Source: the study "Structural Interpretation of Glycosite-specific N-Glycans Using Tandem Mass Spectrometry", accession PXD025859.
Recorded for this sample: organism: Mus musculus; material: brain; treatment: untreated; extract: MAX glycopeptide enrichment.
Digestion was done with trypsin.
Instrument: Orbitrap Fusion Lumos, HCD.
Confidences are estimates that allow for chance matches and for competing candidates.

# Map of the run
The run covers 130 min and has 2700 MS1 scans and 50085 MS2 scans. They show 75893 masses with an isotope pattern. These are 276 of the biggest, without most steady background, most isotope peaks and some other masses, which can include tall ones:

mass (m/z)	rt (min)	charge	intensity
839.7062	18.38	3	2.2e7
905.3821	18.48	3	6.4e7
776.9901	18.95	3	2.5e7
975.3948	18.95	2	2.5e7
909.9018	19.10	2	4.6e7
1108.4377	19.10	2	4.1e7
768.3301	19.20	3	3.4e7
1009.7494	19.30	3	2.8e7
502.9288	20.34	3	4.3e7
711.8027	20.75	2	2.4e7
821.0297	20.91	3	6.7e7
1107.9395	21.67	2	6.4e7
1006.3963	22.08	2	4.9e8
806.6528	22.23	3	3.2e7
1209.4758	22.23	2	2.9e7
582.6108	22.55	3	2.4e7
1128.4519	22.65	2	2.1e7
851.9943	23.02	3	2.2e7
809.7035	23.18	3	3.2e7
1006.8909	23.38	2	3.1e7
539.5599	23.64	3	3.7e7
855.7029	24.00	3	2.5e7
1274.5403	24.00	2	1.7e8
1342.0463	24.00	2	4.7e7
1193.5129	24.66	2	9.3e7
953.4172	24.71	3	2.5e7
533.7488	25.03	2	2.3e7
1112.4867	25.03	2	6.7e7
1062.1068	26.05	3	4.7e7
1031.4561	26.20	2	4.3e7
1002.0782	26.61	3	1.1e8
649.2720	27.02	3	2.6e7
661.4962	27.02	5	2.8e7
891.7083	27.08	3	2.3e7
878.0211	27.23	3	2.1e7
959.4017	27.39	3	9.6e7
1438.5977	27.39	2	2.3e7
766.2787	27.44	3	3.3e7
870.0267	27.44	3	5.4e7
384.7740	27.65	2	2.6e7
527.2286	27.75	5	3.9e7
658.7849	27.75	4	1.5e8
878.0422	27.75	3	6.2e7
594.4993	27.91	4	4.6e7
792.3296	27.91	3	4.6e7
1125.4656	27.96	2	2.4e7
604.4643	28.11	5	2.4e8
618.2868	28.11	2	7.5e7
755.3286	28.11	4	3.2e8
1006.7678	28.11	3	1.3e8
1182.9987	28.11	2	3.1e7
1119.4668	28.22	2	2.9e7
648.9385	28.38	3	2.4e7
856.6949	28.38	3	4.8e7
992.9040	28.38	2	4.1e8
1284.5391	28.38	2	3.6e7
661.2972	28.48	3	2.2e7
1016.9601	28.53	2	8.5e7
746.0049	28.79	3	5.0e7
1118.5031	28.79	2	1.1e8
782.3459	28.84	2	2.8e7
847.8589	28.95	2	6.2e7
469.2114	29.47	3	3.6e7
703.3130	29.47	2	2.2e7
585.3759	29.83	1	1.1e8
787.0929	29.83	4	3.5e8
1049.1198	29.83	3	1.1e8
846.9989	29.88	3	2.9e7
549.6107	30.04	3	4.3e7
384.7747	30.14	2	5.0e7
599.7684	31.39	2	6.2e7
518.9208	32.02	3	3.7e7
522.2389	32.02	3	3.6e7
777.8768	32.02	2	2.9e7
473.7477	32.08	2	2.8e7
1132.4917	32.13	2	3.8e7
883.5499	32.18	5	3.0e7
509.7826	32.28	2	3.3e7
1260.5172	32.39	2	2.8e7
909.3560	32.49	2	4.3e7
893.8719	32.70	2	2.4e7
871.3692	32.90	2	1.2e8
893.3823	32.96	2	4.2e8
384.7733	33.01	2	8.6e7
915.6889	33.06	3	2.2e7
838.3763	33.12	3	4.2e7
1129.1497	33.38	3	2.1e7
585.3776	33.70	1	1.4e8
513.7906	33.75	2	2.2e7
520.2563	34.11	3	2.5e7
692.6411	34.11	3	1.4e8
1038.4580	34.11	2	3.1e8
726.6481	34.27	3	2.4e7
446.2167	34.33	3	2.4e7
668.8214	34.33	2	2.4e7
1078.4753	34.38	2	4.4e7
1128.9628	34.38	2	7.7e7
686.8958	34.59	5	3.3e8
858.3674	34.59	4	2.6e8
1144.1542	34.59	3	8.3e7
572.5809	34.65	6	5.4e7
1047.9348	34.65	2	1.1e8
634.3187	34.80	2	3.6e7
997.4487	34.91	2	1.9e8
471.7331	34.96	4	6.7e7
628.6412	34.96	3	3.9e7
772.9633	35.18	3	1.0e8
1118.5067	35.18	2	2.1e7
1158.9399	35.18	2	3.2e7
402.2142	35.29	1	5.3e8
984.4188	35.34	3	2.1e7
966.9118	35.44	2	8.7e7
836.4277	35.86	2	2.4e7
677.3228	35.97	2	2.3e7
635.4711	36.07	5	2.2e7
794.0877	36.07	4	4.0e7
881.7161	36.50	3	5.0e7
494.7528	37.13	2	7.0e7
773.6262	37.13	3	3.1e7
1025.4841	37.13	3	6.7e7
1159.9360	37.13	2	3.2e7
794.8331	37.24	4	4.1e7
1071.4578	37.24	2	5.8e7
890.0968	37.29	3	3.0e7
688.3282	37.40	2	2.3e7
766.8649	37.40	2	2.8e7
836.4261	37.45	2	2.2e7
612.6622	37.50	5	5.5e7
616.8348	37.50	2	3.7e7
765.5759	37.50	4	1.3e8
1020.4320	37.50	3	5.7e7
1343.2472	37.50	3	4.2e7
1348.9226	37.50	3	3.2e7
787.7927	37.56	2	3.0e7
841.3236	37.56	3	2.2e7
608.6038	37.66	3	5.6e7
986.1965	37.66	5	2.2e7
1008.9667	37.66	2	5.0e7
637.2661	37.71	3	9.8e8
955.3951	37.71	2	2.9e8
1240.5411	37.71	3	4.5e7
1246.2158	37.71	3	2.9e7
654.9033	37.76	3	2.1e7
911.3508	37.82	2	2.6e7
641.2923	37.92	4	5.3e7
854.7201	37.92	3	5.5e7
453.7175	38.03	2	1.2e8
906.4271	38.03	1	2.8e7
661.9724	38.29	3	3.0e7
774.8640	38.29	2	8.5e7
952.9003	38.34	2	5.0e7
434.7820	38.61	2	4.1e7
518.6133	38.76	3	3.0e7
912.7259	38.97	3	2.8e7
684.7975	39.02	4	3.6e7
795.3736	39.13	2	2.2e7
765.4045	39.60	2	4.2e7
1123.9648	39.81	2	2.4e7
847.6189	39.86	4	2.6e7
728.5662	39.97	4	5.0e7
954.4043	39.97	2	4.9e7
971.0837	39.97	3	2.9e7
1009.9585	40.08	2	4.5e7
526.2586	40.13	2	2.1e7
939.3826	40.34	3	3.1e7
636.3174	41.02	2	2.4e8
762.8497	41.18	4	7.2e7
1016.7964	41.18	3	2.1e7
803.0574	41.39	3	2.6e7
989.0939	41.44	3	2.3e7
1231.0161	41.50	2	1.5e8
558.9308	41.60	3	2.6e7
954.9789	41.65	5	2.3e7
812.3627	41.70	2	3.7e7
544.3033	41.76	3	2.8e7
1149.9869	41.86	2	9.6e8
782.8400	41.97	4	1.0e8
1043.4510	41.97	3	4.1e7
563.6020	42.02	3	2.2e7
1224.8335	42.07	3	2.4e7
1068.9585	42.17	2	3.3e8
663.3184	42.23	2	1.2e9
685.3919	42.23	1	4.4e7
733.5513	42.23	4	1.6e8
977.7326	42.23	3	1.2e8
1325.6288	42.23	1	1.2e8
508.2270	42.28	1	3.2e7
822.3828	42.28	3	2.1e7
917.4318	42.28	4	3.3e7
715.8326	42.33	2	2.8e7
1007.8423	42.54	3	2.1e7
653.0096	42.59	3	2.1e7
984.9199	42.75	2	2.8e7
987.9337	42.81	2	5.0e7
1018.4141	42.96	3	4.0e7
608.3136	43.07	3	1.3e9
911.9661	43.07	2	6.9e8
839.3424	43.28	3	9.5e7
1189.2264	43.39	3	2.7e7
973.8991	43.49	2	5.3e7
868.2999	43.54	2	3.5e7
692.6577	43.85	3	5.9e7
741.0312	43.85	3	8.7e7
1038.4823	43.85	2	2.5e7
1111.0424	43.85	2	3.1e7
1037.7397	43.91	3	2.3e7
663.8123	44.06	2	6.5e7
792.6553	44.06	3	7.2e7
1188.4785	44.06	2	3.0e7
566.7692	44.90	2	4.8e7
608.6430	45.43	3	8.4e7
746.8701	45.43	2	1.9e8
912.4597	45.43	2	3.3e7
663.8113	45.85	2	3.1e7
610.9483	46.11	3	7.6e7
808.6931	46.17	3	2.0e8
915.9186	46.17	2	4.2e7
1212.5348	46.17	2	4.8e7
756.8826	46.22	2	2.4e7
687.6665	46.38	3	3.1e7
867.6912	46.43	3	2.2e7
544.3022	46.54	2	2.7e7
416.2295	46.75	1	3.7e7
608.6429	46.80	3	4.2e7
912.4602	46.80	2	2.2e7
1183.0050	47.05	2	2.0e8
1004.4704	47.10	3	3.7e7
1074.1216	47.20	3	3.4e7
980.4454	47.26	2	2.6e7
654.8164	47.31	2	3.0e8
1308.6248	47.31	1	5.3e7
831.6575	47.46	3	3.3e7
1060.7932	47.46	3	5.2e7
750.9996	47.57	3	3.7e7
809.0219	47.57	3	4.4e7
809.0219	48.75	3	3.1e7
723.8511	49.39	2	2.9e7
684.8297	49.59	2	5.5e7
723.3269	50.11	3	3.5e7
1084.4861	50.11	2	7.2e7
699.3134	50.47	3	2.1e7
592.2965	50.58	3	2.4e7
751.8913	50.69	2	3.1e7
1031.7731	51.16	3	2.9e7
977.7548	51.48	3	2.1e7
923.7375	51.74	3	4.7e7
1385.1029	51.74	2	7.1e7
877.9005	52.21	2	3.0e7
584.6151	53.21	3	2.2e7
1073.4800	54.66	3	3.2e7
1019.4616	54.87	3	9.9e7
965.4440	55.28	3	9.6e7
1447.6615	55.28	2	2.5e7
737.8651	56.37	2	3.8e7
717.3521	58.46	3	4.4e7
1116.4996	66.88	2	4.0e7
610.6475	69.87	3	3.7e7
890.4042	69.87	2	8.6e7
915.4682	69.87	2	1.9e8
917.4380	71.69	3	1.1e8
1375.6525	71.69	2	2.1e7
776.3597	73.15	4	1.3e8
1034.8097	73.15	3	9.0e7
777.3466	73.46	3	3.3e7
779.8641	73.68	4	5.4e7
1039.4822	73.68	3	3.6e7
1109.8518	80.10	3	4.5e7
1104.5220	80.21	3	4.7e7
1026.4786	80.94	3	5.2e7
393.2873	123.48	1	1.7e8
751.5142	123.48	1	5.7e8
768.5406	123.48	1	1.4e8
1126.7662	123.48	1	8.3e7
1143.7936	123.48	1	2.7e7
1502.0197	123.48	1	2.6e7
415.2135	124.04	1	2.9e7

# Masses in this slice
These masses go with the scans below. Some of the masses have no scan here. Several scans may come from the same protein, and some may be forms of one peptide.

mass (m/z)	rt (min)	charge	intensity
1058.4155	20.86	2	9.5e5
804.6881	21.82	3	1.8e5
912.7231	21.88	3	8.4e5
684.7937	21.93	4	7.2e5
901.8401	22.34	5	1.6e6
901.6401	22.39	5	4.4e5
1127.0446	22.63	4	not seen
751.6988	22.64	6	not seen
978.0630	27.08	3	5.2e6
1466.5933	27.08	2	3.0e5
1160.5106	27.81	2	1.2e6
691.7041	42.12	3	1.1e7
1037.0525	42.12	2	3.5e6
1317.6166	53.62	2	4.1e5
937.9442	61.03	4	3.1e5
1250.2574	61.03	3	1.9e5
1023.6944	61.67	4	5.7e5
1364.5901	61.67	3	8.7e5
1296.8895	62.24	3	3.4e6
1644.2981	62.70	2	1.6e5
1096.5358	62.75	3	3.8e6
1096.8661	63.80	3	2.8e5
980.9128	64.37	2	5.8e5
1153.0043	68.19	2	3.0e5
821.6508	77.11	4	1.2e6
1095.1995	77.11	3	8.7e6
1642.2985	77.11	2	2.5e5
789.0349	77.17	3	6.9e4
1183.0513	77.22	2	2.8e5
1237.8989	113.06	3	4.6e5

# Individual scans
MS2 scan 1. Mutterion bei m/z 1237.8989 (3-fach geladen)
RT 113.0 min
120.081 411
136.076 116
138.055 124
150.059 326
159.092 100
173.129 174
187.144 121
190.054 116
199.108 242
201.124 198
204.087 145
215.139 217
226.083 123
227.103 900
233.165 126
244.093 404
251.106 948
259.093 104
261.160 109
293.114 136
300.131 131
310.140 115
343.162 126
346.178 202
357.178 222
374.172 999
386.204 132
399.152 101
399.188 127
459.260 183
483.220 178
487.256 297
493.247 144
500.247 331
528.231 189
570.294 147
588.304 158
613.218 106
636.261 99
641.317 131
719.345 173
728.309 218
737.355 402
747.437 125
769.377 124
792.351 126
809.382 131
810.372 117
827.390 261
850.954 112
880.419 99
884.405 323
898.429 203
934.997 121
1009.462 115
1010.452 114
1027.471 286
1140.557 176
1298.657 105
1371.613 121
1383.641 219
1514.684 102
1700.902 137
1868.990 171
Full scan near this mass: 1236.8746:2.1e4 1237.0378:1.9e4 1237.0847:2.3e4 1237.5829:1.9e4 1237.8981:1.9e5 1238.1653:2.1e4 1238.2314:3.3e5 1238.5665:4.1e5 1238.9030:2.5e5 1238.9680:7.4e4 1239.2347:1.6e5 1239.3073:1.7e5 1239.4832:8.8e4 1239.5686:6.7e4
Ions assigned: y1 at 150.059 | y2 at 251.106 | y6 at 737.355 | b2 at 201.124 | b4 at 386.204 | b5 at 500.247 | b8 at 827.390 | b9 at 898.429 | b10 at 1027.471 | b11 at 1140.557 | b13 at 1383.641 | b14 at 1514.684 | y3-H2O at 346.178 | y4-H2O at 493.247 | y6-H2O at 719.345 | b5-NH3 at 483.220 | b8-H2O at 809.382 | b9-H2O at 880.419 | b10-H2O at 1009.462 | b10-NH3 at 1010.452 | a2 at 173.129 | internal TI-CO at 187.144 | internal PT at 199.108 | internal TI at 215.139 | internal PE at 227.103 | internal FL-CO at 233.165 | internal QD at 244.093 | internal FL at 261.160 | internal GQN at 300.131 | internal NEV at 343.162 | internal LQD at 357.178 | internal FPE at 374.172 | internal PTEA at 399.188 | internal PEFL at 487.256 | internal PTEAE at 528.231 | internal PEFLT at 588.304 | internal PTEAEL at 641.317 | immonium F at 120.081
Proposed peptide: SLGQNPTEAELQDMINEVDADGNGTIDFPEFLTM
Chance of being right: 90%

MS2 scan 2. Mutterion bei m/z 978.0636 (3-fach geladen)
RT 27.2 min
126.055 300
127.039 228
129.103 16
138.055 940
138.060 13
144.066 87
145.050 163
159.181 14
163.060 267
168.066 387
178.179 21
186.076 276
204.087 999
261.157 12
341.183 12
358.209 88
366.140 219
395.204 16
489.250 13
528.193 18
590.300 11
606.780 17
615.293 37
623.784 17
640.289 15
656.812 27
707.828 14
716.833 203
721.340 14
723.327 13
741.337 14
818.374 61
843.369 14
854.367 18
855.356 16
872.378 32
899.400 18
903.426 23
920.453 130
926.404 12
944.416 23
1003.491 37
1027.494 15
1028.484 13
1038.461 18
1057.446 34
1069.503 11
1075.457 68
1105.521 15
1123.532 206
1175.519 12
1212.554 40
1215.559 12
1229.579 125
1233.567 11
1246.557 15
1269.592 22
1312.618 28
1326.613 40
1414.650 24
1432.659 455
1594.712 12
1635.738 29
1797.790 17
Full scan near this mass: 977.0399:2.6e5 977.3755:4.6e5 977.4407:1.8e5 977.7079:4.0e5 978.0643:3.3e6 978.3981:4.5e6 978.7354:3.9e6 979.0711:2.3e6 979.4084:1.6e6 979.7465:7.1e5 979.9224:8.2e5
Ions assigned: y2 at 261.157 | y3 at 358.209 | y4 at 489.250 | y5 at 590.300 | y6 at 721.340 | b4 at 395.204 | b6 at 640.289 | b7 at 741.337 | b8 at 872.378 | y1-H2O at 129.103 | y3-NH3 at 341.183 | b7-H2O at 723.327 | b8-H2O at 854.367 | b8-NH3 at 855.356 | oxonium HexNAc fragment at 138.055 | oxonium HexNAc fragment at 144.066 | oxonium HexNAc-2H2O at 168.066 | oxonium HexNAc-H2O at 186.076 | oxonium HexNAc at 204.087 | oxonium HexHexNAc at 366.140 | oxonium Hex2HexNAc at 528.193 | Y0++ at 615.293 | Y1++ at 716.833 | Y2++ at 818.374 | Y3++ at 899.400 | Y0 at 1229.579 | Y1 at 1432.659 | Y2 at 1635.738 | Y3 at 1797.790
Proposed peptide: SVAHN(HexNAc2Hex8)MTMPNK
Chance of being right: 90%

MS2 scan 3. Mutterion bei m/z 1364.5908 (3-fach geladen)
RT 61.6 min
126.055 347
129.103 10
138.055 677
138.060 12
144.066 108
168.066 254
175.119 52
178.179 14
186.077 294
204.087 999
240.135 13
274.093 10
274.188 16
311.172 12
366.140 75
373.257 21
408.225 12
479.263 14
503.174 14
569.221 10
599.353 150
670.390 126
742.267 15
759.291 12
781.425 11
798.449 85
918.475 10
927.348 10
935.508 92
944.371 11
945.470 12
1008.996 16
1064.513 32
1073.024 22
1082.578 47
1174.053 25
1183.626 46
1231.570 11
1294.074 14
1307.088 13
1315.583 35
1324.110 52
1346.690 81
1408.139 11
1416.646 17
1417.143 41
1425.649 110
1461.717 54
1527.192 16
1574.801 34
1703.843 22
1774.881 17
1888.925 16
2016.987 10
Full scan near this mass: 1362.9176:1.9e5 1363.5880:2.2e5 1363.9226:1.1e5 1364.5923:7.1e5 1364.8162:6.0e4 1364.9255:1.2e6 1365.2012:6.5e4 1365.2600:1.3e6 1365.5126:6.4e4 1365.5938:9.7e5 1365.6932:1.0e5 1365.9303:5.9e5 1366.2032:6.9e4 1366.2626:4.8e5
Ions assigned: y1 at 175.119 | y2 at 274.188 | y3 at 373.257 | y5 at 599.353 | y6 at 670.390 | y7 at 798.449 | y8 at 935.508 | y9 at 1082.578 | y10 at 1183.626 | y11 at 1346.690 | y12 at 1461.717 | y13 at 1574.801 | y14 at 1703.843 | y15 at 1774.881 | y16 at 1888.925 | y18 at 2016.987 | y18++ at 1008.996 | y19++ at 1073.024 | y21++ at 1174.053 | y22++ at 1231.570 | b5 at 503.174 | b8 at 759.291 | b10 at 944.371 | y7-NH3 at 781.425 | y8-NH3 at 918.475 | y19-NH3++ at 1064.513 | b8-NH3 at 742.267 | b10-NH3 at 927.348 | oxonium HexNAc fragment at 138.055 | oxonium HexNAc fragment at 144.066 | oxonium HexNAc-2H2O at 168.066 | oxonium HexNAc-H2O at 186.077 | oxonium HexNAc at 204.087 | oxonium HexHexNAc at 366.140 | Y0++ at 1324.110 | Y1++ at 1425.649 | Y2++ at 1527.192
Proposed peptide: ANDSDQGANAEIDYTFHQAPEVVR with an N-glycan of about 1445 Da, composition not settled
Chance of being right: 90%

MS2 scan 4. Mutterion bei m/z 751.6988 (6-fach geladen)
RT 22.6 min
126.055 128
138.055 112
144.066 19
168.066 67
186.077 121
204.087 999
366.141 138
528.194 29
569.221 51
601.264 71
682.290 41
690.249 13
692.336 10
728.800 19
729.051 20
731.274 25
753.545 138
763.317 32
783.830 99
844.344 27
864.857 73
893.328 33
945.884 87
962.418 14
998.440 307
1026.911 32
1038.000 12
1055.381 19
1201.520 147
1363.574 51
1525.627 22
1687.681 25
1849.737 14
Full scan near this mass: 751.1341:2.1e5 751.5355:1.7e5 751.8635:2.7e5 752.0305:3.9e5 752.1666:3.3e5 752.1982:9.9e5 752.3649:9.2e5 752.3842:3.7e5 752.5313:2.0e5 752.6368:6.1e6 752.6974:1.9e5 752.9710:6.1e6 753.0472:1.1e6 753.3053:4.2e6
Ions assigned: no assignments
Proposed peptide: no reliable match

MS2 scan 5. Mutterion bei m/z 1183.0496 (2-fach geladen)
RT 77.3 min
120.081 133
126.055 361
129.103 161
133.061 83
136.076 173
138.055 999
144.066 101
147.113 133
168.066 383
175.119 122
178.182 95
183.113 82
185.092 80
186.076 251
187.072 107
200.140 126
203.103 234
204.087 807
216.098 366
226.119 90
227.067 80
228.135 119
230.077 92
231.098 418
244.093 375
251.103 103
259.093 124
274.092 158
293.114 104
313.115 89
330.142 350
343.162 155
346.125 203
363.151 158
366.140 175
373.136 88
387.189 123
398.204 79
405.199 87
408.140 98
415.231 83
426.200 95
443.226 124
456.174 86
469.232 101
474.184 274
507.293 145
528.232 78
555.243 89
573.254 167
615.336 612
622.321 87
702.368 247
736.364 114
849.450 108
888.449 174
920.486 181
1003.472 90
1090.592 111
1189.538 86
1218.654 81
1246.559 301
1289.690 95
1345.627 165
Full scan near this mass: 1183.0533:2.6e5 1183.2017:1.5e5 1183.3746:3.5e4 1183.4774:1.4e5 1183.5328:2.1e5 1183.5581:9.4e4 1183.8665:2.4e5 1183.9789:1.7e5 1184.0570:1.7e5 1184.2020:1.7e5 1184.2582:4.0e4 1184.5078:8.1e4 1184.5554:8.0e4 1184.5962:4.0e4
Ions assigned: y1 at 147.113 | y3 at 405.199 | y5 at 615.336 | y6 at 702.368 | y7 at 888.449 | y8 at 1003.472 | y10 at 1189.538 | y11 at 1246.559 | y12 at 1345.627 | b2 at 216.098 | b3 at 330.142 | b4 at 443.226 | y1-H2O at 129.103 | y3-H2O at 387.189 | b3-NH3 at 313.115 | b4-NH3 at 426.200 | a4 at 415.231 | internal GGE at 244.093 | internal VGGE at 343.162 | internal YED at 408.140 | internal PIEE at 469.232 | immonium Y at 136.076
Proposed peptide: TNNIAYEDVVGGEDWSPIEEK
Chance of being right: 99%

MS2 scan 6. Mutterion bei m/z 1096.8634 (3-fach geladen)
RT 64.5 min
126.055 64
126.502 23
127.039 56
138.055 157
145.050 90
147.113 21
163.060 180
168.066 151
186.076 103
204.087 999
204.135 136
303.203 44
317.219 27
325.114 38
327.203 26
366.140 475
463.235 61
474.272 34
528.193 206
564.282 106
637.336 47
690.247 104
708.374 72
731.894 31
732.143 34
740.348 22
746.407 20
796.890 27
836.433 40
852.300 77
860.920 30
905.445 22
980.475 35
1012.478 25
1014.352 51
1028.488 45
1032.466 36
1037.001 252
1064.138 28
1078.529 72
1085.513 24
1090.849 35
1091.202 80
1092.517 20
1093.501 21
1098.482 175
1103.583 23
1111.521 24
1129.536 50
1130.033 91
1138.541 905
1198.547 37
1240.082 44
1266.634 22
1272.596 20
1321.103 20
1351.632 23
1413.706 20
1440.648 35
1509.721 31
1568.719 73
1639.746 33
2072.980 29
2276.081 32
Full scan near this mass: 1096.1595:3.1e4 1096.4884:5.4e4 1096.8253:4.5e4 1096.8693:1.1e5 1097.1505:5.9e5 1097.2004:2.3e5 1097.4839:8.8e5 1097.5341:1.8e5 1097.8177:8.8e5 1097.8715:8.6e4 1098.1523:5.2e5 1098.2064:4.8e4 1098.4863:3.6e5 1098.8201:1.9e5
Ions assigned: y1 at 147.113 | y3 at 317.219 | y7 at 746.407 | y11 at 1266.634 | y16++ at 905.445 | y26++ at 1413.706 | b10 at 1098.482 | b13 at 1351.632 | b14++ at 740.348 | b15++ at 796.890 | b16++ at 860.920 | b20++ at 1093.501 | precursor-H2O+++ at 1090.849
Proposed peptide: FEGEPATHTQPGVQLQSNTYDLQ(deam)ESNVGLK
Chance of being right: 45%
Alternative assignments: FEGEPATHTQPGVQLQSN(deam)TYDLQESNVGLK, 15%

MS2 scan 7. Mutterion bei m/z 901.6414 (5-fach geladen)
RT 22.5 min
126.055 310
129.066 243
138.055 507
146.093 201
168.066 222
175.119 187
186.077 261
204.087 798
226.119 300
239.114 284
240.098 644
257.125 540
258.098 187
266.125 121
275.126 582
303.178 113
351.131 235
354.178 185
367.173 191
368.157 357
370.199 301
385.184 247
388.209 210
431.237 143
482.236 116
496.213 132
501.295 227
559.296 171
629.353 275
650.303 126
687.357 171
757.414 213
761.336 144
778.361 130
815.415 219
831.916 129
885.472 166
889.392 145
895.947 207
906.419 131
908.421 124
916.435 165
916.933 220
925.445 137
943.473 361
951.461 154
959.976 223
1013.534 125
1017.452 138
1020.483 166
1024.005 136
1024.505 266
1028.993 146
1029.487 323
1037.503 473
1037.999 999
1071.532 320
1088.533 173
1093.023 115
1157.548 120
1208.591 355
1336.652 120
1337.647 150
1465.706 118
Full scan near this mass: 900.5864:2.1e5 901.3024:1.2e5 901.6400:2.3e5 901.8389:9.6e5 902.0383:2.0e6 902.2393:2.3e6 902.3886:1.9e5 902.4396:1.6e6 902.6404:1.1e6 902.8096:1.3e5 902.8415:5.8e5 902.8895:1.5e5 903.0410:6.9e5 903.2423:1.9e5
Ions assigned: y1 at 175.119 | y2 at 303.178 | y3 at 431.237 | y4 at 559.296 | y5 at 687.357 | y6 at 815.415 | y7 at 943.473 | y8 at 1071.532 | y9 at 1208.591 | y10 at 1336.652 | y16++ at 1037.503 | b2 at 275.126 | b3 at 388.209 | b4 at 501.295 | b5 at 629.353 | b6 at 757.414 | b7 at 885.472 | b8 at 1013.534 | b13++ at 831.916 | b14++ at 895.947 | b15++ at 959.976 | b16++ at 1024.005 | y14-NH3++ at 916.435 | y16-NH3++ at 1028.993 | y17-NH3++ at 1093.023 | b3-H2O at 370.199 | b15-NH3++ at 951.461 | internal QQP at 354.178 | internal QQQ at 385.184 | internal QQQP at 482.236 | y14-NH3++ iso1 at 916.933 | b16++ iso1 at 1024.505 | y16-NH3++ iso1 at 1029.487 | y16++ iso1 at 1037.999 | y10 iso1 at 1337.647
Proposed peptide: HHLLQQQQQQQHQQQQQQQPQQQQQQHQQQQQQQR
Chance of being right: 99%

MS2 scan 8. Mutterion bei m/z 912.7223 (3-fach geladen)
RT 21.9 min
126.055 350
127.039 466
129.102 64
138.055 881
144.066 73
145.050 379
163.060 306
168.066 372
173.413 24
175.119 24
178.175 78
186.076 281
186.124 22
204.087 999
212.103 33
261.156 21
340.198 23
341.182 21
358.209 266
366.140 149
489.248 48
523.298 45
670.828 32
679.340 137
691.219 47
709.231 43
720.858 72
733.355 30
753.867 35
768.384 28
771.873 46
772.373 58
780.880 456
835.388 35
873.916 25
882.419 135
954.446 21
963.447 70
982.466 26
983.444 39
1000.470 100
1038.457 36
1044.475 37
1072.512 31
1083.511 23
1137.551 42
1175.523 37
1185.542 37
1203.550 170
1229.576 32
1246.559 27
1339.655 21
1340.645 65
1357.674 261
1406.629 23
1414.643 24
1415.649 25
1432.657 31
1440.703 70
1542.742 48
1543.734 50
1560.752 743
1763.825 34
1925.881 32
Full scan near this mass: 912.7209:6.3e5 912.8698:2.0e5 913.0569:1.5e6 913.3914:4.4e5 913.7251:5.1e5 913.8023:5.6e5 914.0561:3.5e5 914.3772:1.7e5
Ions assigned: y2 at 261.156 | y3 at 358.209 | y4 at 489.248 | y7 at 835.388 | y11 at 1229.576 | b5 at 523.298 | b7 at 768.384 | b9 at 1000.470 | y1-H2O at 129.102 | y3-H2O at 340.198 | y3-NH3 at 341.182 | b9-H2O at 982.466 | b9-NH3 at 983.444 | oxonium HexNAc fragment at 138.055 | oxonium HexNAc fragment at 144.066 | oxonium HexNAc-2H2O at 168.066 | oxonium HexNAc-H2O at 186.076 | oxonium HexNAc at 204.087 | oxonium HexHexNAc at 366.140 | Y0++ at 679.340 | Y1++ at 780.880 | Y2++ at 882.419 | Y3++ at 963.447 | Y4++ at 1044.475 | Y0 at 1357.674 | Y1 at 1560.752 | Y2 at 1763.825 | Y3 at 1925.881 | internal PN at 212.103
Proposed peptide: KSVAHN(HexNAc2Hex6)MTMPNK
Chance of being right: 90%

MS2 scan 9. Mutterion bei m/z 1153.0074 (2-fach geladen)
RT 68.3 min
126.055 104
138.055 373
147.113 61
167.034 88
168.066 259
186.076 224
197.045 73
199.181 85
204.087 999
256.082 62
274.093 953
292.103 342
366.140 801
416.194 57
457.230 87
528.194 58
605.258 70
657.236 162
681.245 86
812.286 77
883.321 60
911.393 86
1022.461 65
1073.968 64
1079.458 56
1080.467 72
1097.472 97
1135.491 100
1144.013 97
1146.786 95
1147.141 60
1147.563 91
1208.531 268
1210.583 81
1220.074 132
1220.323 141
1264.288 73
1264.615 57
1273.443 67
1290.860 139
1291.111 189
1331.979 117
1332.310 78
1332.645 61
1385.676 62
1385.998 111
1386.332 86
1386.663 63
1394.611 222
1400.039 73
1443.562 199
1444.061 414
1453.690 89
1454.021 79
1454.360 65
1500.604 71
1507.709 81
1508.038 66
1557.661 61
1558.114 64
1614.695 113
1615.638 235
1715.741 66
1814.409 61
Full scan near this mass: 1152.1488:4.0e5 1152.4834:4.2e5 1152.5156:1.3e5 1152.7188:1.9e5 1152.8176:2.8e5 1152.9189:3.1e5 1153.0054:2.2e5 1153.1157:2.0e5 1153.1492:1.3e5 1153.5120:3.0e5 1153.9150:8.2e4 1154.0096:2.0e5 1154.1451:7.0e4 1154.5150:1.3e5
Ions assigned: y1 at 147.113 | y10 at 1022.461 | y12 at 1208.531 | y13 at 1394.611 | y15 at 1614.695 | y16 at 1715.741 | y20++ at 1073.968 | b4 at 416.194 | b9 at 911.393 | b10 at 1097.472 | b10-H2O at 1079.458 | b10-H2O iso1 at 1080.467
Proposed peptide: ASWASSTGYWGEDSEGDTGTIK
Chance of being right: 90%

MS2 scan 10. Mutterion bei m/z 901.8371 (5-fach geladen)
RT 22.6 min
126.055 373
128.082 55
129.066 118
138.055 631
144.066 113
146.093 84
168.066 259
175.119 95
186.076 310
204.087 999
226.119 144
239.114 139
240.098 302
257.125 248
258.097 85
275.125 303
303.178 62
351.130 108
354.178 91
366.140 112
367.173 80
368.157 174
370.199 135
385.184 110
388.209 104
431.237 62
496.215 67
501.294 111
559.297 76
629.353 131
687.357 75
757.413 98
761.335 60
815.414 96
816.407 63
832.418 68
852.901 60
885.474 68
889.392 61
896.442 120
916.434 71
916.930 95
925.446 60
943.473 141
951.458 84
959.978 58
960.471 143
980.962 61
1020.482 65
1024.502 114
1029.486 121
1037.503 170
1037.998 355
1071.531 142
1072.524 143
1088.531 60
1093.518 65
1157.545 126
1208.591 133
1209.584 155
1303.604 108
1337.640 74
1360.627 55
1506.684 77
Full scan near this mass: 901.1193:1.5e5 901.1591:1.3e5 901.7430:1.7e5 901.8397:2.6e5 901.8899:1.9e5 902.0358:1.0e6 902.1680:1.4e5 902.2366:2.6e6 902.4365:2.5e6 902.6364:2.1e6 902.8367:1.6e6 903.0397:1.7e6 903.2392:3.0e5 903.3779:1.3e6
Ions assigned: y1 at 175.119 | y2 at 303.178 | y3 at 431.237 | y4 at 559.297 | y5 at 687.357 | y6 at 815.414 | y7 at 943.473 | y8 at 1071.531 | y9 at 1208.591 | y16++ at 1037.503 | b2 at 275.125 | b3 at 388.209 | b4 at 501.294 | b5 at 629.353 | b6 at 757.413 | b7 at 885.474 | b14++ at 896.442 | b15++ at 960.471 | b16++ at 1024.502 | b17++ at 1088.531 | y14-NH3++ at 916.434 | b3-H2O at 370.199 | b15-H2O++ at 951.458 | internal QQP at 354.178 | internal QQQ at 385.184 | y14-NH3++ iso1 at 916.930 | y16++ iso1 at 1037.998 | y9 iso1 at 1209.584
Proposed peptide: HHLLQQQQQQQ(deam)HQQQQQQQPQQQQQQHQQQQQQQR
Chance of being right: 20%
Alternative assignments: HHLLQQQQQQ(deam)QHQQQQQQQPQQQQQQHQQQQQQQR, 20%; HHLLQQQQQ(deam)QQHQQQQQQQPQQQQQQHQQQQQQQR, 20%; HHLLQQQQQQQHQ(deam)QQQQQQPQQQQQQHQQQQQQQR, 15%

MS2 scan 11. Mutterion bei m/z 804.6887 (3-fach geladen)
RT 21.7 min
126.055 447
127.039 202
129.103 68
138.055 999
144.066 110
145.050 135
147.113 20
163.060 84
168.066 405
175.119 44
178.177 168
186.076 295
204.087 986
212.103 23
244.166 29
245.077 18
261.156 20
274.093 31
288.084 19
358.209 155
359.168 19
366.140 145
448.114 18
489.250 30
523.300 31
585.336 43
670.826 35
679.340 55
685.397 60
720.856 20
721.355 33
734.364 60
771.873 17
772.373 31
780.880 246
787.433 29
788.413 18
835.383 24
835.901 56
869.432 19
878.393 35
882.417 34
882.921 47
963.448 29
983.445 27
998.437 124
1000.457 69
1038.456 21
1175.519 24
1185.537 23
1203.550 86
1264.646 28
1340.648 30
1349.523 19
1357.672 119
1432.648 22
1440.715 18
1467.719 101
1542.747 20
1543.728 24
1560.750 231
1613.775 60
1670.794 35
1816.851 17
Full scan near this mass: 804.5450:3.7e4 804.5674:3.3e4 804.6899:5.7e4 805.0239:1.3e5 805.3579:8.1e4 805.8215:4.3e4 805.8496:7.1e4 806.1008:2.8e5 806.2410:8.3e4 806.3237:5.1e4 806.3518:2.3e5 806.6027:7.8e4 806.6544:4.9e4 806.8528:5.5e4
Ions assigned: y1 at 147.113 | y2 at 261.156 | y3 at 358.209 | y4 at 489.250 | y7 at 835.383 | b5 at 523.300 | b8 at 869.432 | y1-H2O at 129.103 | b9-NH3 at 983.445 | oxonium HexNAc fragment at 138.055 | oxonium HexNAc fragment at 144.066 | oxonium HexNAc-2H2O at 168.066 | oxonium HexNAc-H2O at 186.076 | oxonium HexNAc at 204.087 | oxonium HexHexNAc at 366.140 | Y0++ at 679.340 | Y1++ at 780.880 | Y2++ at 882.417 | Y3++ at 963.448 | Y0 at 1357.672 | Y1 at 1560.750 | internal PN at 212.103 | Y2++ iso1 at 882.921
Proposed peptide: KSVAHN(HexNAc2Hex4)MTMPNK
Chance of being right: 90%

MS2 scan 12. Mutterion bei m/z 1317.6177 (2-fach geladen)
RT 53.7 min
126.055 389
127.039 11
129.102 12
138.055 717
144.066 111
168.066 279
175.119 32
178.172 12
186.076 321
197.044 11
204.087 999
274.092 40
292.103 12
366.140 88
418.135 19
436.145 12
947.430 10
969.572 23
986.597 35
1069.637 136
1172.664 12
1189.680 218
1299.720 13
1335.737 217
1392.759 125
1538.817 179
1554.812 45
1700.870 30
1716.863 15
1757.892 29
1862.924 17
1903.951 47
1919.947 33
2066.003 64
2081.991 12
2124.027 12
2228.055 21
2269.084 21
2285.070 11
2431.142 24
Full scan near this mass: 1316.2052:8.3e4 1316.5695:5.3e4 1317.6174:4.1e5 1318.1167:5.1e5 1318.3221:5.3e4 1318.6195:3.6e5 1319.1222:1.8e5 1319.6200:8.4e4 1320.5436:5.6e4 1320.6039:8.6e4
Ions assigned: no assignments
Proposed peptide: not identified

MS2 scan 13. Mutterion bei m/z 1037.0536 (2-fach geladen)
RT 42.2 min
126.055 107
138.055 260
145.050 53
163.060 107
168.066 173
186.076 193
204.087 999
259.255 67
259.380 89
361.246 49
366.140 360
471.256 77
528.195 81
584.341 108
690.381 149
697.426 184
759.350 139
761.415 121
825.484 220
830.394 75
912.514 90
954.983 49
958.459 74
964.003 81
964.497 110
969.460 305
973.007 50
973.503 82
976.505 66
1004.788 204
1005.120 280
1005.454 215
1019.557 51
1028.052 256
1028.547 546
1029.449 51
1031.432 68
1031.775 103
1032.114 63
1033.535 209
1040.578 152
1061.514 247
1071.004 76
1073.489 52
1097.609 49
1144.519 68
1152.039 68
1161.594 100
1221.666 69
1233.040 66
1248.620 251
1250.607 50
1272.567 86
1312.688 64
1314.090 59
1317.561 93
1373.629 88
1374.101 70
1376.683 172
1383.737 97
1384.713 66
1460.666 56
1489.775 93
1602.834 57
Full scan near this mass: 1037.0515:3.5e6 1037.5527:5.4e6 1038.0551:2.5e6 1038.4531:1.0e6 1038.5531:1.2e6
Ions assigned: y3 at 361.246 | y7 at 690.381 | y8 at 761.415 | y10 at 976.505 | y11 at 1033.535 | y12 at 1161.594 | y13 at 1248.620 | y14 at 1376.683 | y15 at 1489.775 | y16 at 1602.834 | y20++ at 973.007 | b5 at 471.256 | b6 at 584.341 | b7 at 697.426 | b8 at 825.484 | b9 at 912.514 | b10 at 1040.578 | b11 at 1097.609 | b13 at 1312.688 | b14 at 1383.737 | b20++ at 964.003 | y20-NH3++ at 964.497 | b20-H2O++ at 954.983 | precursor-H2O++ at 1028.052 | precursor-NH3++ at 1028.547 | y20++ iso1 at 973.503
Proposed peptide: KAAAELLQSQGSQAGGSQTLK
Chance of being right: 99%

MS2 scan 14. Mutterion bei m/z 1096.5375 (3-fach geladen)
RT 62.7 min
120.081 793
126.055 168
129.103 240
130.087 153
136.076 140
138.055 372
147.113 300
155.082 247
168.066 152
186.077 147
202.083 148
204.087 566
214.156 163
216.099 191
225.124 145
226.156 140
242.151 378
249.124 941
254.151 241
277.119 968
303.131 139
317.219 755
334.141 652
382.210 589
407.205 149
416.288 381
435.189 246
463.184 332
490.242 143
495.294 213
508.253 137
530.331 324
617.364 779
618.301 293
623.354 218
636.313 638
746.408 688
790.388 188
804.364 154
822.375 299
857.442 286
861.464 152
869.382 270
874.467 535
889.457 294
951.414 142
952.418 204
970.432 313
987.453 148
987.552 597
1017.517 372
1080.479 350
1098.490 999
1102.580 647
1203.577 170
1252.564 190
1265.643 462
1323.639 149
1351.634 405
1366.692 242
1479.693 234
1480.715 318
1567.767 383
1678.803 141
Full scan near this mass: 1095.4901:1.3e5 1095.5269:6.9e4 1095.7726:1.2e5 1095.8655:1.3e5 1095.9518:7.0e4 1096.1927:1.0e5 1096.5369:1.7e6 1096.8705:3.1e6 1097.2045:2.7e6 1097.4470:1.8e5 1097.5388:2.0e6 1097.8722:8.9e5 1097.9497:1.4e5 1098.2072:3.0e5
Ions assigned: y1 at 147.113 | y3 at 317.219 | y4 at 416.288 | y5 at 530.331 | y6 at 617.364 | y7 at 746.408 | y8 at 874.467 | y9 at 987.552 | y10 at 1102.580 | y11 at 1265.643 | y12 at 1366.692 | y14 at 1567.767 | b2 at 277.119 | b3 at 334.141 | b4 at 463.184 | b8 at 869.382 | b9 at 970.432 | b10 at 1098.490 | b12 at 1252.564 | b13 at 1351.634 | b14 at 1479.693 | y1-H2O at 129.103 | y1-NH3 at 130.087 | y8-NH3 at 857.442 | y15-NH3 at 1678.803 | b9-H2O at 952.418 | b10-H2O at 1080.479 | a2 at 249.124 | a4 at 435.189 | a13 at 1323.639 | internal PG at 155.082 | internal SN at 202.083 | internal QL-CO at 214.156 | internal QS at 216.099 | internal QL at 242.151 | internal PGV at 254.151 | internal SNT at 303.131 | internal QPGV at 382.210 | internal PATH at 407.205 | internal PGVQL at 495.294 | internal PATHT at 508.253 | internal PGVQLQ at 623.354 | internal PATHTQ at 636.313 | immonium F at 120.081 | immonium Y at 136.076
Proposed peptide: FEGEPATHTQPGVQLQSNTYDLQESNVGLK
Chance of being right: 99%

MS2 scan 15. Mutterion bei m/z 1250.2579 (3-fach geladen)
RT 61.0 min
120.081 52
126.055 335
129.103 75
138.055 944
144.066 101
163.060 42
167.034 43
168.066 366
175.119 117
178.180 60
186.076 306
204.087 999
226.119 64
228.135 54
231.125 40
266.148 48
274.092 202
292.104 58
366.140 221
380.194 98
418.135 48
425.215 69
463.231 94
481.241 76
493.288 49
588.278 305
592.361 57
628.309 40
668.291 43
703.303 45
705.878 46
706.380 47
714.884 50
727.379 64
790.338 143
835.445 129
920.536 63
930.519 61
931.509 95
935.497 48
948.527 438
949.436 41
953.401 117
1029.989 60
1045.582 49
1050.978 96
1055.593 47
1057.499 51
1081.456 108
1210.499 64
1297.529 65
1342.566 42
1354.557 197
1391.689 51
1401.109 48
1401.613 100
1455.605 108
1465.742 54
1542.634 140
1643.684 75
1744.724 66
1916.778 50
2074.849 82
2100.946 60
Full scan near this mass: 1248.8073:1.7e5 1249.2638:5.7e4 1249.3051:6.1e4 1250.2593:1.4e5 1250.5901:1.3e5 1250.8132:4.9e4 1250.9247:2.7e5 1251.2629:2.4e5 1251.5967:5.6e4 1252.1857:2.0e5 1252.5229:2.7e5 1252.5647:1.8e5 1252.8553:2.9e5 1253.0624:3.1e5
Ions assigned: y1 at 175.119 | y3 at 425.215 | y4 at 588.278 | y5 at 703.303 | y6 at 790.338 | y7 at 953.401 | y8 at 1081.456 | y9 at 1210.499 | y10 at 1297.529 | y11 at 1354.557 | y12 at 1455.605 | y13 at 1542.634 | y14 at 1643.684 | y15 at 1744.724 | y17 at 1916.778 | y19 at 2074.849 | y26++ at 1401.109 | b4 at 493.288 | b5 at 592.361 | b7 at 835.445 | b8 at 948.527 | b9 at 1045.582 | b13++ at 714.884 | b8-H2O at 930.519 | b8-NH3 at 931.509 | b13-H2O++ at 705.878 | a8 at 920.536 | internal PPA at 266.148 | internal PPAN at 380.194 | internal PPANT at 481.241 | internal PPANTF at 628.309 | immonium F at 120.081 | b13-H2O++ iso1 at 706.380 | y26++ iso1 at 1401.613
Proposed peptide: KHQVVQDLPPANTFVGTGDTTSTGSEQYSDYSYR
Chance of being right: 99%

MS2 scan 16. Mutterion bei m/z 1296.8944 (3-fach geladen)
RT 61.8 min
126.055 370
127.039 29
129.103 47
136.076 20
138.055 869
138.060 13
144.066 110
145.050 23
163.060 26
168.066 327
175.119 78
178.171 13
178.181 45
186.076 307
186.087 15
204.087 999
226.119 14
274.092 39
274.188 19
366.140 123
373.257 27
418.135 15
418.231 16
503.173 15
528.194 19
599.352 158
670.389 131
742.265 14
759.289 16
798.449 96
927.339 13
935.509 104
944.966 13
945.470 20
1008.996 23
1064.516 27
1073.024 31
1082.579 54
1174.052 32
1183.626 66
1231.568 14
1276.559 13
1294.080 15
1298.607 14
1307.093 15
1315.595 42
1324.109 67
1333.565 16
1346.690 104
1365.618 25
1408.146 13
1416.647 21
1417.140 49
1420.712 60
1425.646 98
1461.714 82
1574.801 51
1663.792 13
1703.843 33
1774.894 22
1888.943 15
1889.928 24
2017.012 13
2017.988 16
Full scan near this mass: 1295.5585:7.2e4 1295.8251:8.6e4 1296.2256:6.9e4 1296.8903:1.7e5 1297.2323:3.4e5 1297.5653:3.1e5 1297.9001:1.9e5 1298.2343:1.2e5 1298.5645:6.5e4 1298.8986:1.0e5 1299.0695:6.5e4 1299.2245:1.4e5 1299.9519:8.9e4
Ions assigned: y1 at 175.119 | y2 at 274.188 | y3 at 373.257 | y5 at 599.352 | y6 at 670.389 | y7 at 798.449 | y8 at 935.509 | y9 at 1082.579 | y10 at 1183.626 | y11 at 1346.690 | y12 at 1461.714 | y13 at 1574.801 | y14 at 1703.843 | y15 at 1774.894 | y16++ at 944.966 | y18++ at 1008.996 | y19++ at 1073.024 | y21++ at 1174.052 | y22++ at 1231.568 | b2 at 186.087 | b5 at 503.173 | b8 at 759.289 | y19-NH3++ at 1064.516 | b8-NH3 at 742.265 | b10-NH3 at 927.339 | oxonium HexNAc fragment at 138.055 | oxonium HexNAc fragment at 144.066 | oxonium HexNAc-2H2O at 168.066 | oxonium HexNAc-H2O at 186.076 | oxonium HexNAc at 204.087 | oxonium HexHexNAc at 366.140 | oxonium Hex2HexNAc at 528.194 | Y0++ at 1324.109 | Y1++ at 1425.646 | immonium Y at 136.076 | y16++ iso1 at 945.470
Proposed peptide: ANDSDQGANAEIDYTFHQAPEVVR carrying about 1241 Da of N-glycan of unsettled composition
Chance of being right: 90%

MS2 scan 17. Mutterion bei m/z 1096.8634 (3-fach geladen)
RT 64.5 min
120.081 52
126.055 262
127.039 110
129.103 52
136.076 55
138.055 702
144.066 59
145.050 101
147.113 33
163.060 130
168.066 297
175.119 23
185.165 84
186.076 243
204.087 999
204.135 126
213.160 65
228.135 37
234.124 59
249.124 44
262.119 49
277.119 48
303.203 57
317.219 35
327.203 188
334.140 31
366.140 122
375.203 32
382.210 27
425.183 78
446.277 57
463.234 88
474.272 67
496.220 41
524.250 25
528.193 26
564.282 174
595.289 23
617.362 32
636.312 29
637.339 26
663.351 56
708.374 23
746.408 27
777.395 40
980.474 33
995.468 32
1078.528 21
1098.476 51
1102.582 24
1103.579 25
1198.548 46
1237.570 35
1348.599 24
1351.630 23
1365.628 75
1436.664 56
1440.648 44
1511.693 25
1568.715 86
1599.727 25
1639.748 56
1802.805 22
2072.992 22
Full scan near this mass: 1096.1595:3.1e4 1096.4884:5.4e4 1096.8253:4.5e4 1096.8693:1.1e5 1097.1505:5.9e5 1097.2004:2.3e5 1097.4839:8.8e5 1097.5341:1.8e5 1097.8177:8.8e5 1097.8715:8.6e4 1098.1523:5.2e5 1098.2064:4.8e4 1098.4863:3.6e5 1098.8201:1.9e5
Ions assigned: y1 at 147.113 | y3 at 317.219 | y6 at 617.362 | y7 at 746.408 | y10 at 1102.582 | b2 at 277.119 | b3 at 334.140 | b13 at 1351.630 | y1-H2O at 129.103 | a2 at 249.124 | immonium F at 120.081 | immonium Y at 136.076 | y10 iso1 at 1103.579
Proposed peptide: FEGEPATHTQPGVQLQSN(deam)TYDLQESNVGLK
Chance of being right: 30%
Alternative assignments: FEGEPATHTQPGVQLQ(deam)SNTYDLQESNVGLK, 20%; FEGEPATHTQPGVQ(deam)LQSNTYDLQESNVGLK, 20%; FEGEPATHTQPGVQLQSNTYDLQESNVGLK via the M+1 peak, 10%

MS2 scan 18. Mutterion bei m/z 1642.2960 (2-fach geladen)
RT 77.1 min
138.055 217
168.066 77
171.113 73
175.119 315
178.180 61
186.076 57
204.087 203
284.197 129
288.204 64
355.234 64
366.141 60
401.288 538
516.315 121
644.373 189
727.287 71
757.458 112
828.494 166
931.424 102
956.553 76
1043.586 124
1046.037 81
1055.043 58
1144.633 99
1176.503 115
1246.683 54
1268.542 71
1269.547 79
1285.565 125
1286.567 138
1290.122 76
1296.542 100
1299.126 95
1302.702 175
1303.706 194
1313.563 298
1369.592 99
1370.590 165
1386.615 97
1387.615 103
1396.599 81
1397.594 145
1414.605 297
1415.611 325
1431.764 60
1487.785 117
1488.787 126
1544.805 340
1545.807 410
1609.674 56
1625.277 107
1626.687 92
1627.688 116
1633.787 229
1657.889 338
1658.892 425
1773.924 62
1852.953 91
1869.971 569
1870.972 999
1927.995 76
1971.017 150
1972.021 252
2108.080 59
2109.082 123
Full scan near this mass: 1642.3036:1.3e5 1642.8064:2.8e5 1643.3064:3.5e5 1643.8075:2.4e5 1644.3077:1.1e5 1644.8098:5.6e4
Ions assigned: y1 at 175.119 | y2 at 288.204 | y3 at 401.288 | y4 at 516.315 | y5 at 644.373 | y6 at 757.458 | y7 at 828.494 | y8 at 956.553 | y9 at 1043.586 | y10 at 1144.633 | y12 at 1302.702 | y14 at 1487.785 | y15 at 1544.805 | y16 at 1657.889 | y18 at 1869.971 | y19 at 1971.017 | y20 at 2108.080 | b2 at 171.113 | b3 at 284.197 | b4 at 355.234 | b9 at 931.424 | b11 at 1176.503 | b12 at 1313.563 | b13 at 1414.605 | b15 at 1626.687 | y18-NH3 at 1852.953 | y20-NH3++ at 1046.037 | y24-NH3++ at 1290.122 | b12-NH3 at 1296.542 | b13-H2O at 1396.599 | b13-NH3 at 1397.594 | b15-NH3 at 1609.674 | a12 at 1285.565 | a13 at 1386.615 | precursor-NH3++ at 1633.787 | a12 iso1 at 1286.567 | y12 iso1 at 1303.706 | a13 iso1 at 1387.615 | b13 iso1 at 1415.611 | y14 iso1 at 1488.787 | y15 iso1 at 1545.807 | b15 iso1 at 1627.688 | y16 iso1 at 1658.892 | y18 iso1 at 1870.972 | y19 iso1 at 1972.021 | y20 iso1 at 2109.082
Proposed peptide: AVLASMDNENMHTPDIGGQGTTSQAIQDIIR
Chance of being right: 99%

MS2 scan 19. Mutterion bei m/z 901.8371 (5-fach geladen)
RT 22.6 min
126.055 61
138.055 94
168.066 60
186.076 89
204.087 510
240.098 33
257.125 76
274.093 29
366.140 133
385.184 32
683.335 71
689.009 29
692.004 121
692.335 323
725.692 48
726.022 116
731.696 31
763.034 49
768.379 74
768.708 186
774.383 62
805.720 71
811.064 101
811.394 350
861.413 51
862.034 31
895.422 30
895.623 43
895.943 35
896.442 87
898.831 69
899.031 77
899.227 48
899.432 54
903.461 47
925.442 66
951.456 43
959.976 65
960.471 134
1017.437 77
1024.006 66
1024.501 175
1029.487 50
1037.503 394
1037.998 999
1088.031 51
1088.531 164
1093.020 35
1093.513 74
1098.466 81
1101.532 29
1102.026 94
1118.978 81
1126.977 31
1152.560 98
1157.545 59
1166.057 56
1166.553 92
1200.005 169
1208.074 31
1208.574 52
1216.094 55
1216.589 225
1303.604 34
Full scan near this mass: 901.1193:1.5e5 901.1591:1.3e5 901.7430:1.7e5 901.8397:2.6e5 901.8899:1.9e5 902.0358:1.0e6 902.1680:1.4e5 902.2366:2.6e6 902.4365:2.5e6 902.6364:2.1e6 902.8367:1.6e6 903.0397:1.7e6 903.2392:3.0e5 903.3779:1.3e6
Ions assigned: y16++ at 1037.503 | y16+++ at 692.004 | y17++ at 1101.532 | b12++ at 768.379 | b14++ at 896.442 | b15++ at 960.471 | b16++ at 1024.501 | b16+++ at 683.335 | b17++ at 1088.531 | b17+++ at 726.022 | b18++ at 1152.560 | b18+++ at 768.708 | b19++ at 1216.589 | b19+++ at 811.394 | y17-NH3++ at 1093.020 | b15-H2O++ at 951.456 | b19-NH3++ at 1208.074 | internal QQQ at 385.184 | y17-NH3++ iso1 at 1093.513 | b19-NH3++ iso1 at 1208.574
Proposed peptide: HHLLQQ(deam)QQQQQHQQQQQQQPQQQQQQHQQQQQQQR
Chance of being right: 10%
Alternative assignments: HHLLQ(deam)QQQQQQHQQQQQQQPQQQQQQHQQQQQQQR, 10%; HHLLQQQQ(deam)QQQHQQQQQQQPQQQQQQHQQQQQQQR, 5%; HHLLQQQ(deam)QQQQHQQQQQQQPQQQQQQHQQQQQQQR, 5%

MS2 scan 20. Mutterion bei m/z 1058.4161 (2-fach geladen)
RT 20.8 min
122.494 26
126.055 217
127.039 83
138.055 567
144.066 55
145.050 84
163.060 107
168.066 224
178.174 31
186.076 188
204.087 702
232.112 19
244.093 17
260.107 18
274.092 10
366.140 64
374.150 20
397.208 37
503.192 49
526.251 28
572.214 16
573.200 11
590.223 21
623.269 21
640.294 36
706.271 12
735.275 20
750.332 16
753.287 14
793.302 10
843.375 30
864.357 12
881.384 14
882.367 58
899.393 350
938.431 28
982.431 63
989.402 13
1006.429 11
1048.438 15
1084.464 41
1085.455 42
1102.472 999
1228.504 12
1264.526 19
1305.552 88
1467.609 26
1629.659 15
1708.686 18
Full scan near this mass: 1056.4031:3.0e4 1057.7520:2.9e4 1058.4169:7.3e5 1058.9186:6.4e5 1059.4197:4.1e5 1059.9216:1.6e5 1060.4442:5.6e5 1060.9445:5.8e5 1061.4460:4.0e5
Ions assigned: y3 at 397.208 | y4 at 526.251 | y5 at 640.294 | b2 at 260.107 | b3 at 374.150 | b4 at 503.192 | b5 at 590.223 | b6 at 753.287 | y5-NH3 at 623.269 | b5-H2O at 572.214 | b5-NH3 at 573.200 | b6-H2O at 735.275 | a2 at 232.112 | oxonium HexNAc fragment at 138.055 | oxonium HexNAc fragment at 144.066 | oxonium HexNAc-2H2O at 168.066 | oxonium HexNAc-H2O at 186.076 | oxonium HexNAc at 204.087 | oxonium HexHexNAc at 366.140 | Y0 at 899.393 | Y1 at 1102.472 | Y2 at 1305.552 | Y3 at 1467.609 | Y4 at 1629.659 | internal NE at 244.093
Proposed peptide: C(cam)VN(HexNAc2Hex5)ESYK
Chance of being right: 90%

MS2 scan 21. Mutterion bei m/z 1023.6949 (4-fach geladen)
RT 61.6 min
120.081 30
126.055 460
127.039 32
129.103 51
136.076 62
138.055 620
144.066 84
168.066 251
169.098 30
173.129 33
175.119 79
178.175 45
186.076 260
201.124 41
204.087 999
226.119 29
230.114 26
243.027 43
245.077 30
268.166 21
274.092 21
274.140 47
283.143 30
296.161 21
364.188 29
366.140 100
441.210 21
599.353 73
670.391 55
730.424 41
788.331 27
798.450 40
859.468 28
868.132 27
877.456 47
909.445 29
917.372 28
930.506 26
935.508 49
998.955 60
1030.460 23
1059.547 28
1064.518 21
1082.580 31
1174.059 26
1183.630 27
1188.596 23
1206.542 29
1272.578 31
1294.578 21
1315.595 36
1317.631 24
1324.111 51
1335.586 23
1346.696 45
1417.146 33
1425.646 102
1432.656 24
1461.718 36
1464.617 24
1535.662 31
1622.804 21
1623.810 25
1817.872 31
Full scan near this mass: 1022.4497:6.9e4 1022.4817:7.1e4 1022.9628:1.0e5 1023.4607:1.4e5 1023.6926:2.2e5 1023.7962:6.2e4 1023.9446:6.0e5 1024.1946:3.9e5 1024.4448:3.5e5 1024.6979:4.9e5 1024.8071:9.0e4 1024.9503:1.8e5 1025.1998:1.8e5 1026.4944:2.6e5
Ions assigned: y1 at 175.119 | y5 at 599.353 | y6 at 670.391 | y7 at 798.450 | y8 at 935.508 | y9 at 1082.580 | y10 at 1183.630 | y11 at 1346.696 | y12 at 1461.718 | y21++ at 1174.059 | y19-NH3++ at 1064.518 | oxonium HexNAc fragment at 138.055 | oxonium HexNAc fragment at 144.066 | oxonium HexNAc-2H2O at 168.066 | oxonium HexNAc-H2O at 186.076 | oxonium HexNAc at 204.087 | oxonium HexHexNAc at 366.140 | Y0++ at 1324.111 | Y1++ at 1425.646 | internal AP at 169.098 | immonium F at 120.081 | immonium Y at 136.076
Proposed peptide: AN(HexNAc4Hex3Fuc1)DSDQGANAEIDYTFHQAPEVVR
Chance of being right: 90%

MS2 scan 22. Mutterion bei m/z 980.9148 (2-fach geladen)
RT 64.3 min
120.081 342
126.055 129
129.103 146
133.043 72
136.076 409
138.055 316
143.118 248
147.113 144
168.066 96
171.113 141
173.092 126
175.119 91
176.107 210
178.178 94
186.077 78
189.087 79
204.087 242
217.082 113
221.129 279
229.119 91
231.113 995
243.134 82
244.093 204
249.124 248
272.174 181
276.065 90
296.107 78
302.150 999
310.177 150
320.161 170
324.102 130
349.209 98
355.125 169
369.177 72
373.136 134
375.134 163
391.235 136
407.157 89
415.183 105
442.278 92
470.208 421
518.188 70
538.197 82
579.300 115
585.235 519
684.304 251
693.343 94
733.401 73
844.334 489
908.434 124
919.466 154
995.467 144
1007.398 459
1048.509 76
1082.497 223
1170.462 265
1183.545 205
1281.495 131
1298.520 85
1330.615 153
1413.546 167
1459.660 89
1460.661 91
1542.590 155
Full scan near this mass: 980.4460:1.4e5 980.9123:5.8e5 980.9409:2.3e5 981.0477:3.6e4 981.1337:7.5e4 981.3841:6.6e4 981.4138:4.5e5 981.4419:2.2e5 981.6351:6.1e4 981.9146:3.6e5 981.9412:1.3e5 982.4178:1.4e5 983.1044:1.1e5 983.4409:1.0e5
Ions assigned: y1 at 147.113 | y2 at 310.177 | y3 at 470.208 | y4 at 585.235 | y5 at 684.304 | y6 at 844.334 | y7 at 1007.398 | y8 at 1170.462 | y9 at 1298.520 | y10 at 1413.546 | y11 at 1542.590 | b2 at 249.124 | b3 at 320.161 | y1-H2O at 129.103 | y9-NH3 at 1281.495 | b2-H2O at 231.113 | b3-H2O at 302.150 | a2 at 221.129 | internal AV-CO at 143.118 | internal AV at 171.113 | internal TA at 173.092 | internal VE at 229.119 | internal DQ at 244.093 | internal DC(cam) at 276.065 | internal YC(cam)-CO at 296.107 | internal YC(cam) at 324.102 | internal EDQ-H2O at 355.125 | internal EDQ at 373.136 | internal C(cam)VD at 375.134 | internal DQY at 407.157 | internal AVED at 415.183 | internal YC(cam)VD at 538.197 | immonium F at 120.081 | immonium C(cam) at 133.043 | immonium Y at 136.076
Proposed peptide: FTAVEDQYYC(cam)VDC(cam)YK
Chance of being right: 99%
Probable co-eluting peptide: SENGLEFTSSGSANTETTK, charge 2, m/z 980.45; its peaks: b2 at 217.082 | y3 at 349.209 | y5 at 579.300 | y6 at 693.343 | y9 at 908.434 | y10 at 995.467 | y11 at 1082.497 | y12 at 1183.545 | y13 at 1330.615 | y14 at 1459.660

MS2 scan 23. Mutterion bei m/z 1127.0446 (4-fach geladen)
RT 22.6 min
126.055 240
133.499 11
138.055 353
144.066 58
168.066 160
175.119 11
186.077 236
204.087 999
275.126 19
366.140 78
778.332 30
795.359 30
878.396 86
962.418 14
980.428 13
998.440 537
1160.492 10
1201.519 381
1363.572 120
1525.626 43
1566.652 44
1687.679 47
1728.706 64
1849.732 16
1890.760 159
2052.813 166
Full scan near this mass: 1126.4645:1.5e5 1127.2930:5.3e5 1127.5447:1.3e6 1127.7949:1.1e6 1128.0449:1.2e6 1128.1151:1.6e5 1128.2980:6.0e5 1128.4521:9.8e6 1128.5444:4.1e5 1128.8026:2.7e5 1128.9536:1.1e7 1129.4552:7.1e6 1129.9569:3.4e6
Ions assigned: no assignments
Proposed peptide: not identified

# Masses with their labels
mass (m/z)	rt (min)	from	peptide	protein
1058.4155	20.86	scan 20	C(cam)VN(HexNAc2Hex5)ESYK	Ppt1
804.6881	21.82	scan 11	KSVAHN(HexNAc2Hex4)MTMPNK	Gabra1 (or a close relative)
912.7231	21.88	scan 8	KSVAHN(HexNAc2Hex6)MTMPNK	Gabra1 (or a close relative)
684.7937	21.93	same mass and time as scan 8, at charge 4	KSVAHN(HexNAc2Hex6)MTMPNK	Gabra1 (or a close relative)
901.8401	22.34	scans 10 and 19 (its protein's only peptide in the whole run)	HHLLQQQQQQQ(deam)HQQQQQQQPQQQQQQHQQQQQQQR (only a guess)	Tbc1d5, if the peptide is right (rests on one peptide)
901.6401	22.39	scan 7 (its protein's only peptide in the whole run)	HHLLQQQQQQQHQQQQQQQPQQQQQQHQQQQQQQR	Tbc1d5 (rests on one peptide)
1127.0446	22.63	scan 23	unlabelled	-
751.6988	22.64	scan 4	unlabelled	-
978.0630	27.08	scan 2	SVAHN(HexNAc2Hex8)MTMPNK	Gabra1 (or a close relative)
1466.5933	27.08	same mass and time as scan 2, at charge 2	SVAHN(HexNAc2Hex8)MTMPNK	Gabra1 (or a close relative)
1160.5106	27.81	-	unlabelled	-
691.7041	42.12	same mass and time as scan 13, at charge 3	KAAAELLQSQGSQAGGSQTLK	Septin6
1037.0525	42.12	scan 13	KAAAELLQSQGSQAGGSQTLK	Septin6
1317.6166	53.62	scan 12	unlabelled	-
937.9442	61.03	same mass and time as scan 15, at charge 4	KHQVVQDLPPANTFVGTGDTTSTGSEQYSDYSYR	Pcdh1
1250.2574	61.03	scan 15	KHQVVQDLPPANTFVGTGDTTSTGSEQYSDYSYR	Pcdh1
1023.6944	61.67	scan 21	AN(HexNAc4Hex3Fuc1)DSDQGANAEIDYTFHQAPEVVR	Pcdh1
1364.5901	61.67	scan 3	ANDSDQGANAEIDYTFHQAPEVVR carrying about 1445 Da of N-glycan of unsettled composition	Pcdh1
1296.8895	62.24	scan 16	ANDSDQGANAEIDYTFHQAPEVVR, glycosylated (about 1241 Da of glycan, composition uncertain)	Pcdh1
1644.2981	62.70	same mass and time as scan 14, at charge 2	FEGEPATHTQPGVQLQSNTYDLQESNVGLK	Septin6
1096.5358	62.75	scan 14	FEGEPATHTQPGVQLQSNTYDLQESNVGLK	Septin6
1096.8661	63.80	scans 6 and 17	FEGEPATHTQPGVQLQSNTYDLQ(deam)ESNVGLK (only a guess)	Septin6, if the peptide is right
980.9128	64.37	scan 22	FTAVEDQYYC(cam)VDC(cam)YK	Fhl1
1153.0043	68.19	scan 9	ASWASSTGYWGEDSEGDTGTIK	Rapgef2
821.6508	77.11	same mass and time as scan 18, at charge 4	AVLASMDNENMHTPDIGGQGTTSQAIQDIIR	Idh3g
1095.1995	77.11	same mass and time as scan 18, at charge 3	AVLASMDNENMHTPDIGGQGTTSQAIQDIIR	Idh3g
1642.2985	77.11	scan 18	AVLASMDNENMHTPDIGGQGTTSQAIQDIIR	Idh3g
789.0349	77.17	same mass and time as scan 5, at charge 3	TNNIAYEDVVGGEDWSPIEEK	Scg2
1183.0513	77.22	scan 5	TNNIAYEDVVGGEDWSPIEEK	Scg2
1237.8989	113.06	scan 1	SLGQNPTEAELQDMINEVDADGNGTIDFPEFLTM	Calm1 (or a close relative)

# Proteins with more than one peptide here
- Scans 2, 8 and 11: 2 peptides of Gamma-aminobutyric acid receptor subunit alpha-1 (Gabra1, P62812). These scans cover residues 132-143 of its 455 residues. Each could also come from a close relative.
- Scans 3, 15, 16 and 21: 2 peptides of Protocadherin 1 (Pcdh1, F7BJK1). These scans cover residues 143-166 and 829-862 of its 1077 residues.
- Scans 13 and 14: 2 peptides of Septin-6 (Septin6, Q9R1T4). These scans cover residues 67-96 and 400-420 of its 434 residues. Scans 6 and 17 may belong here too.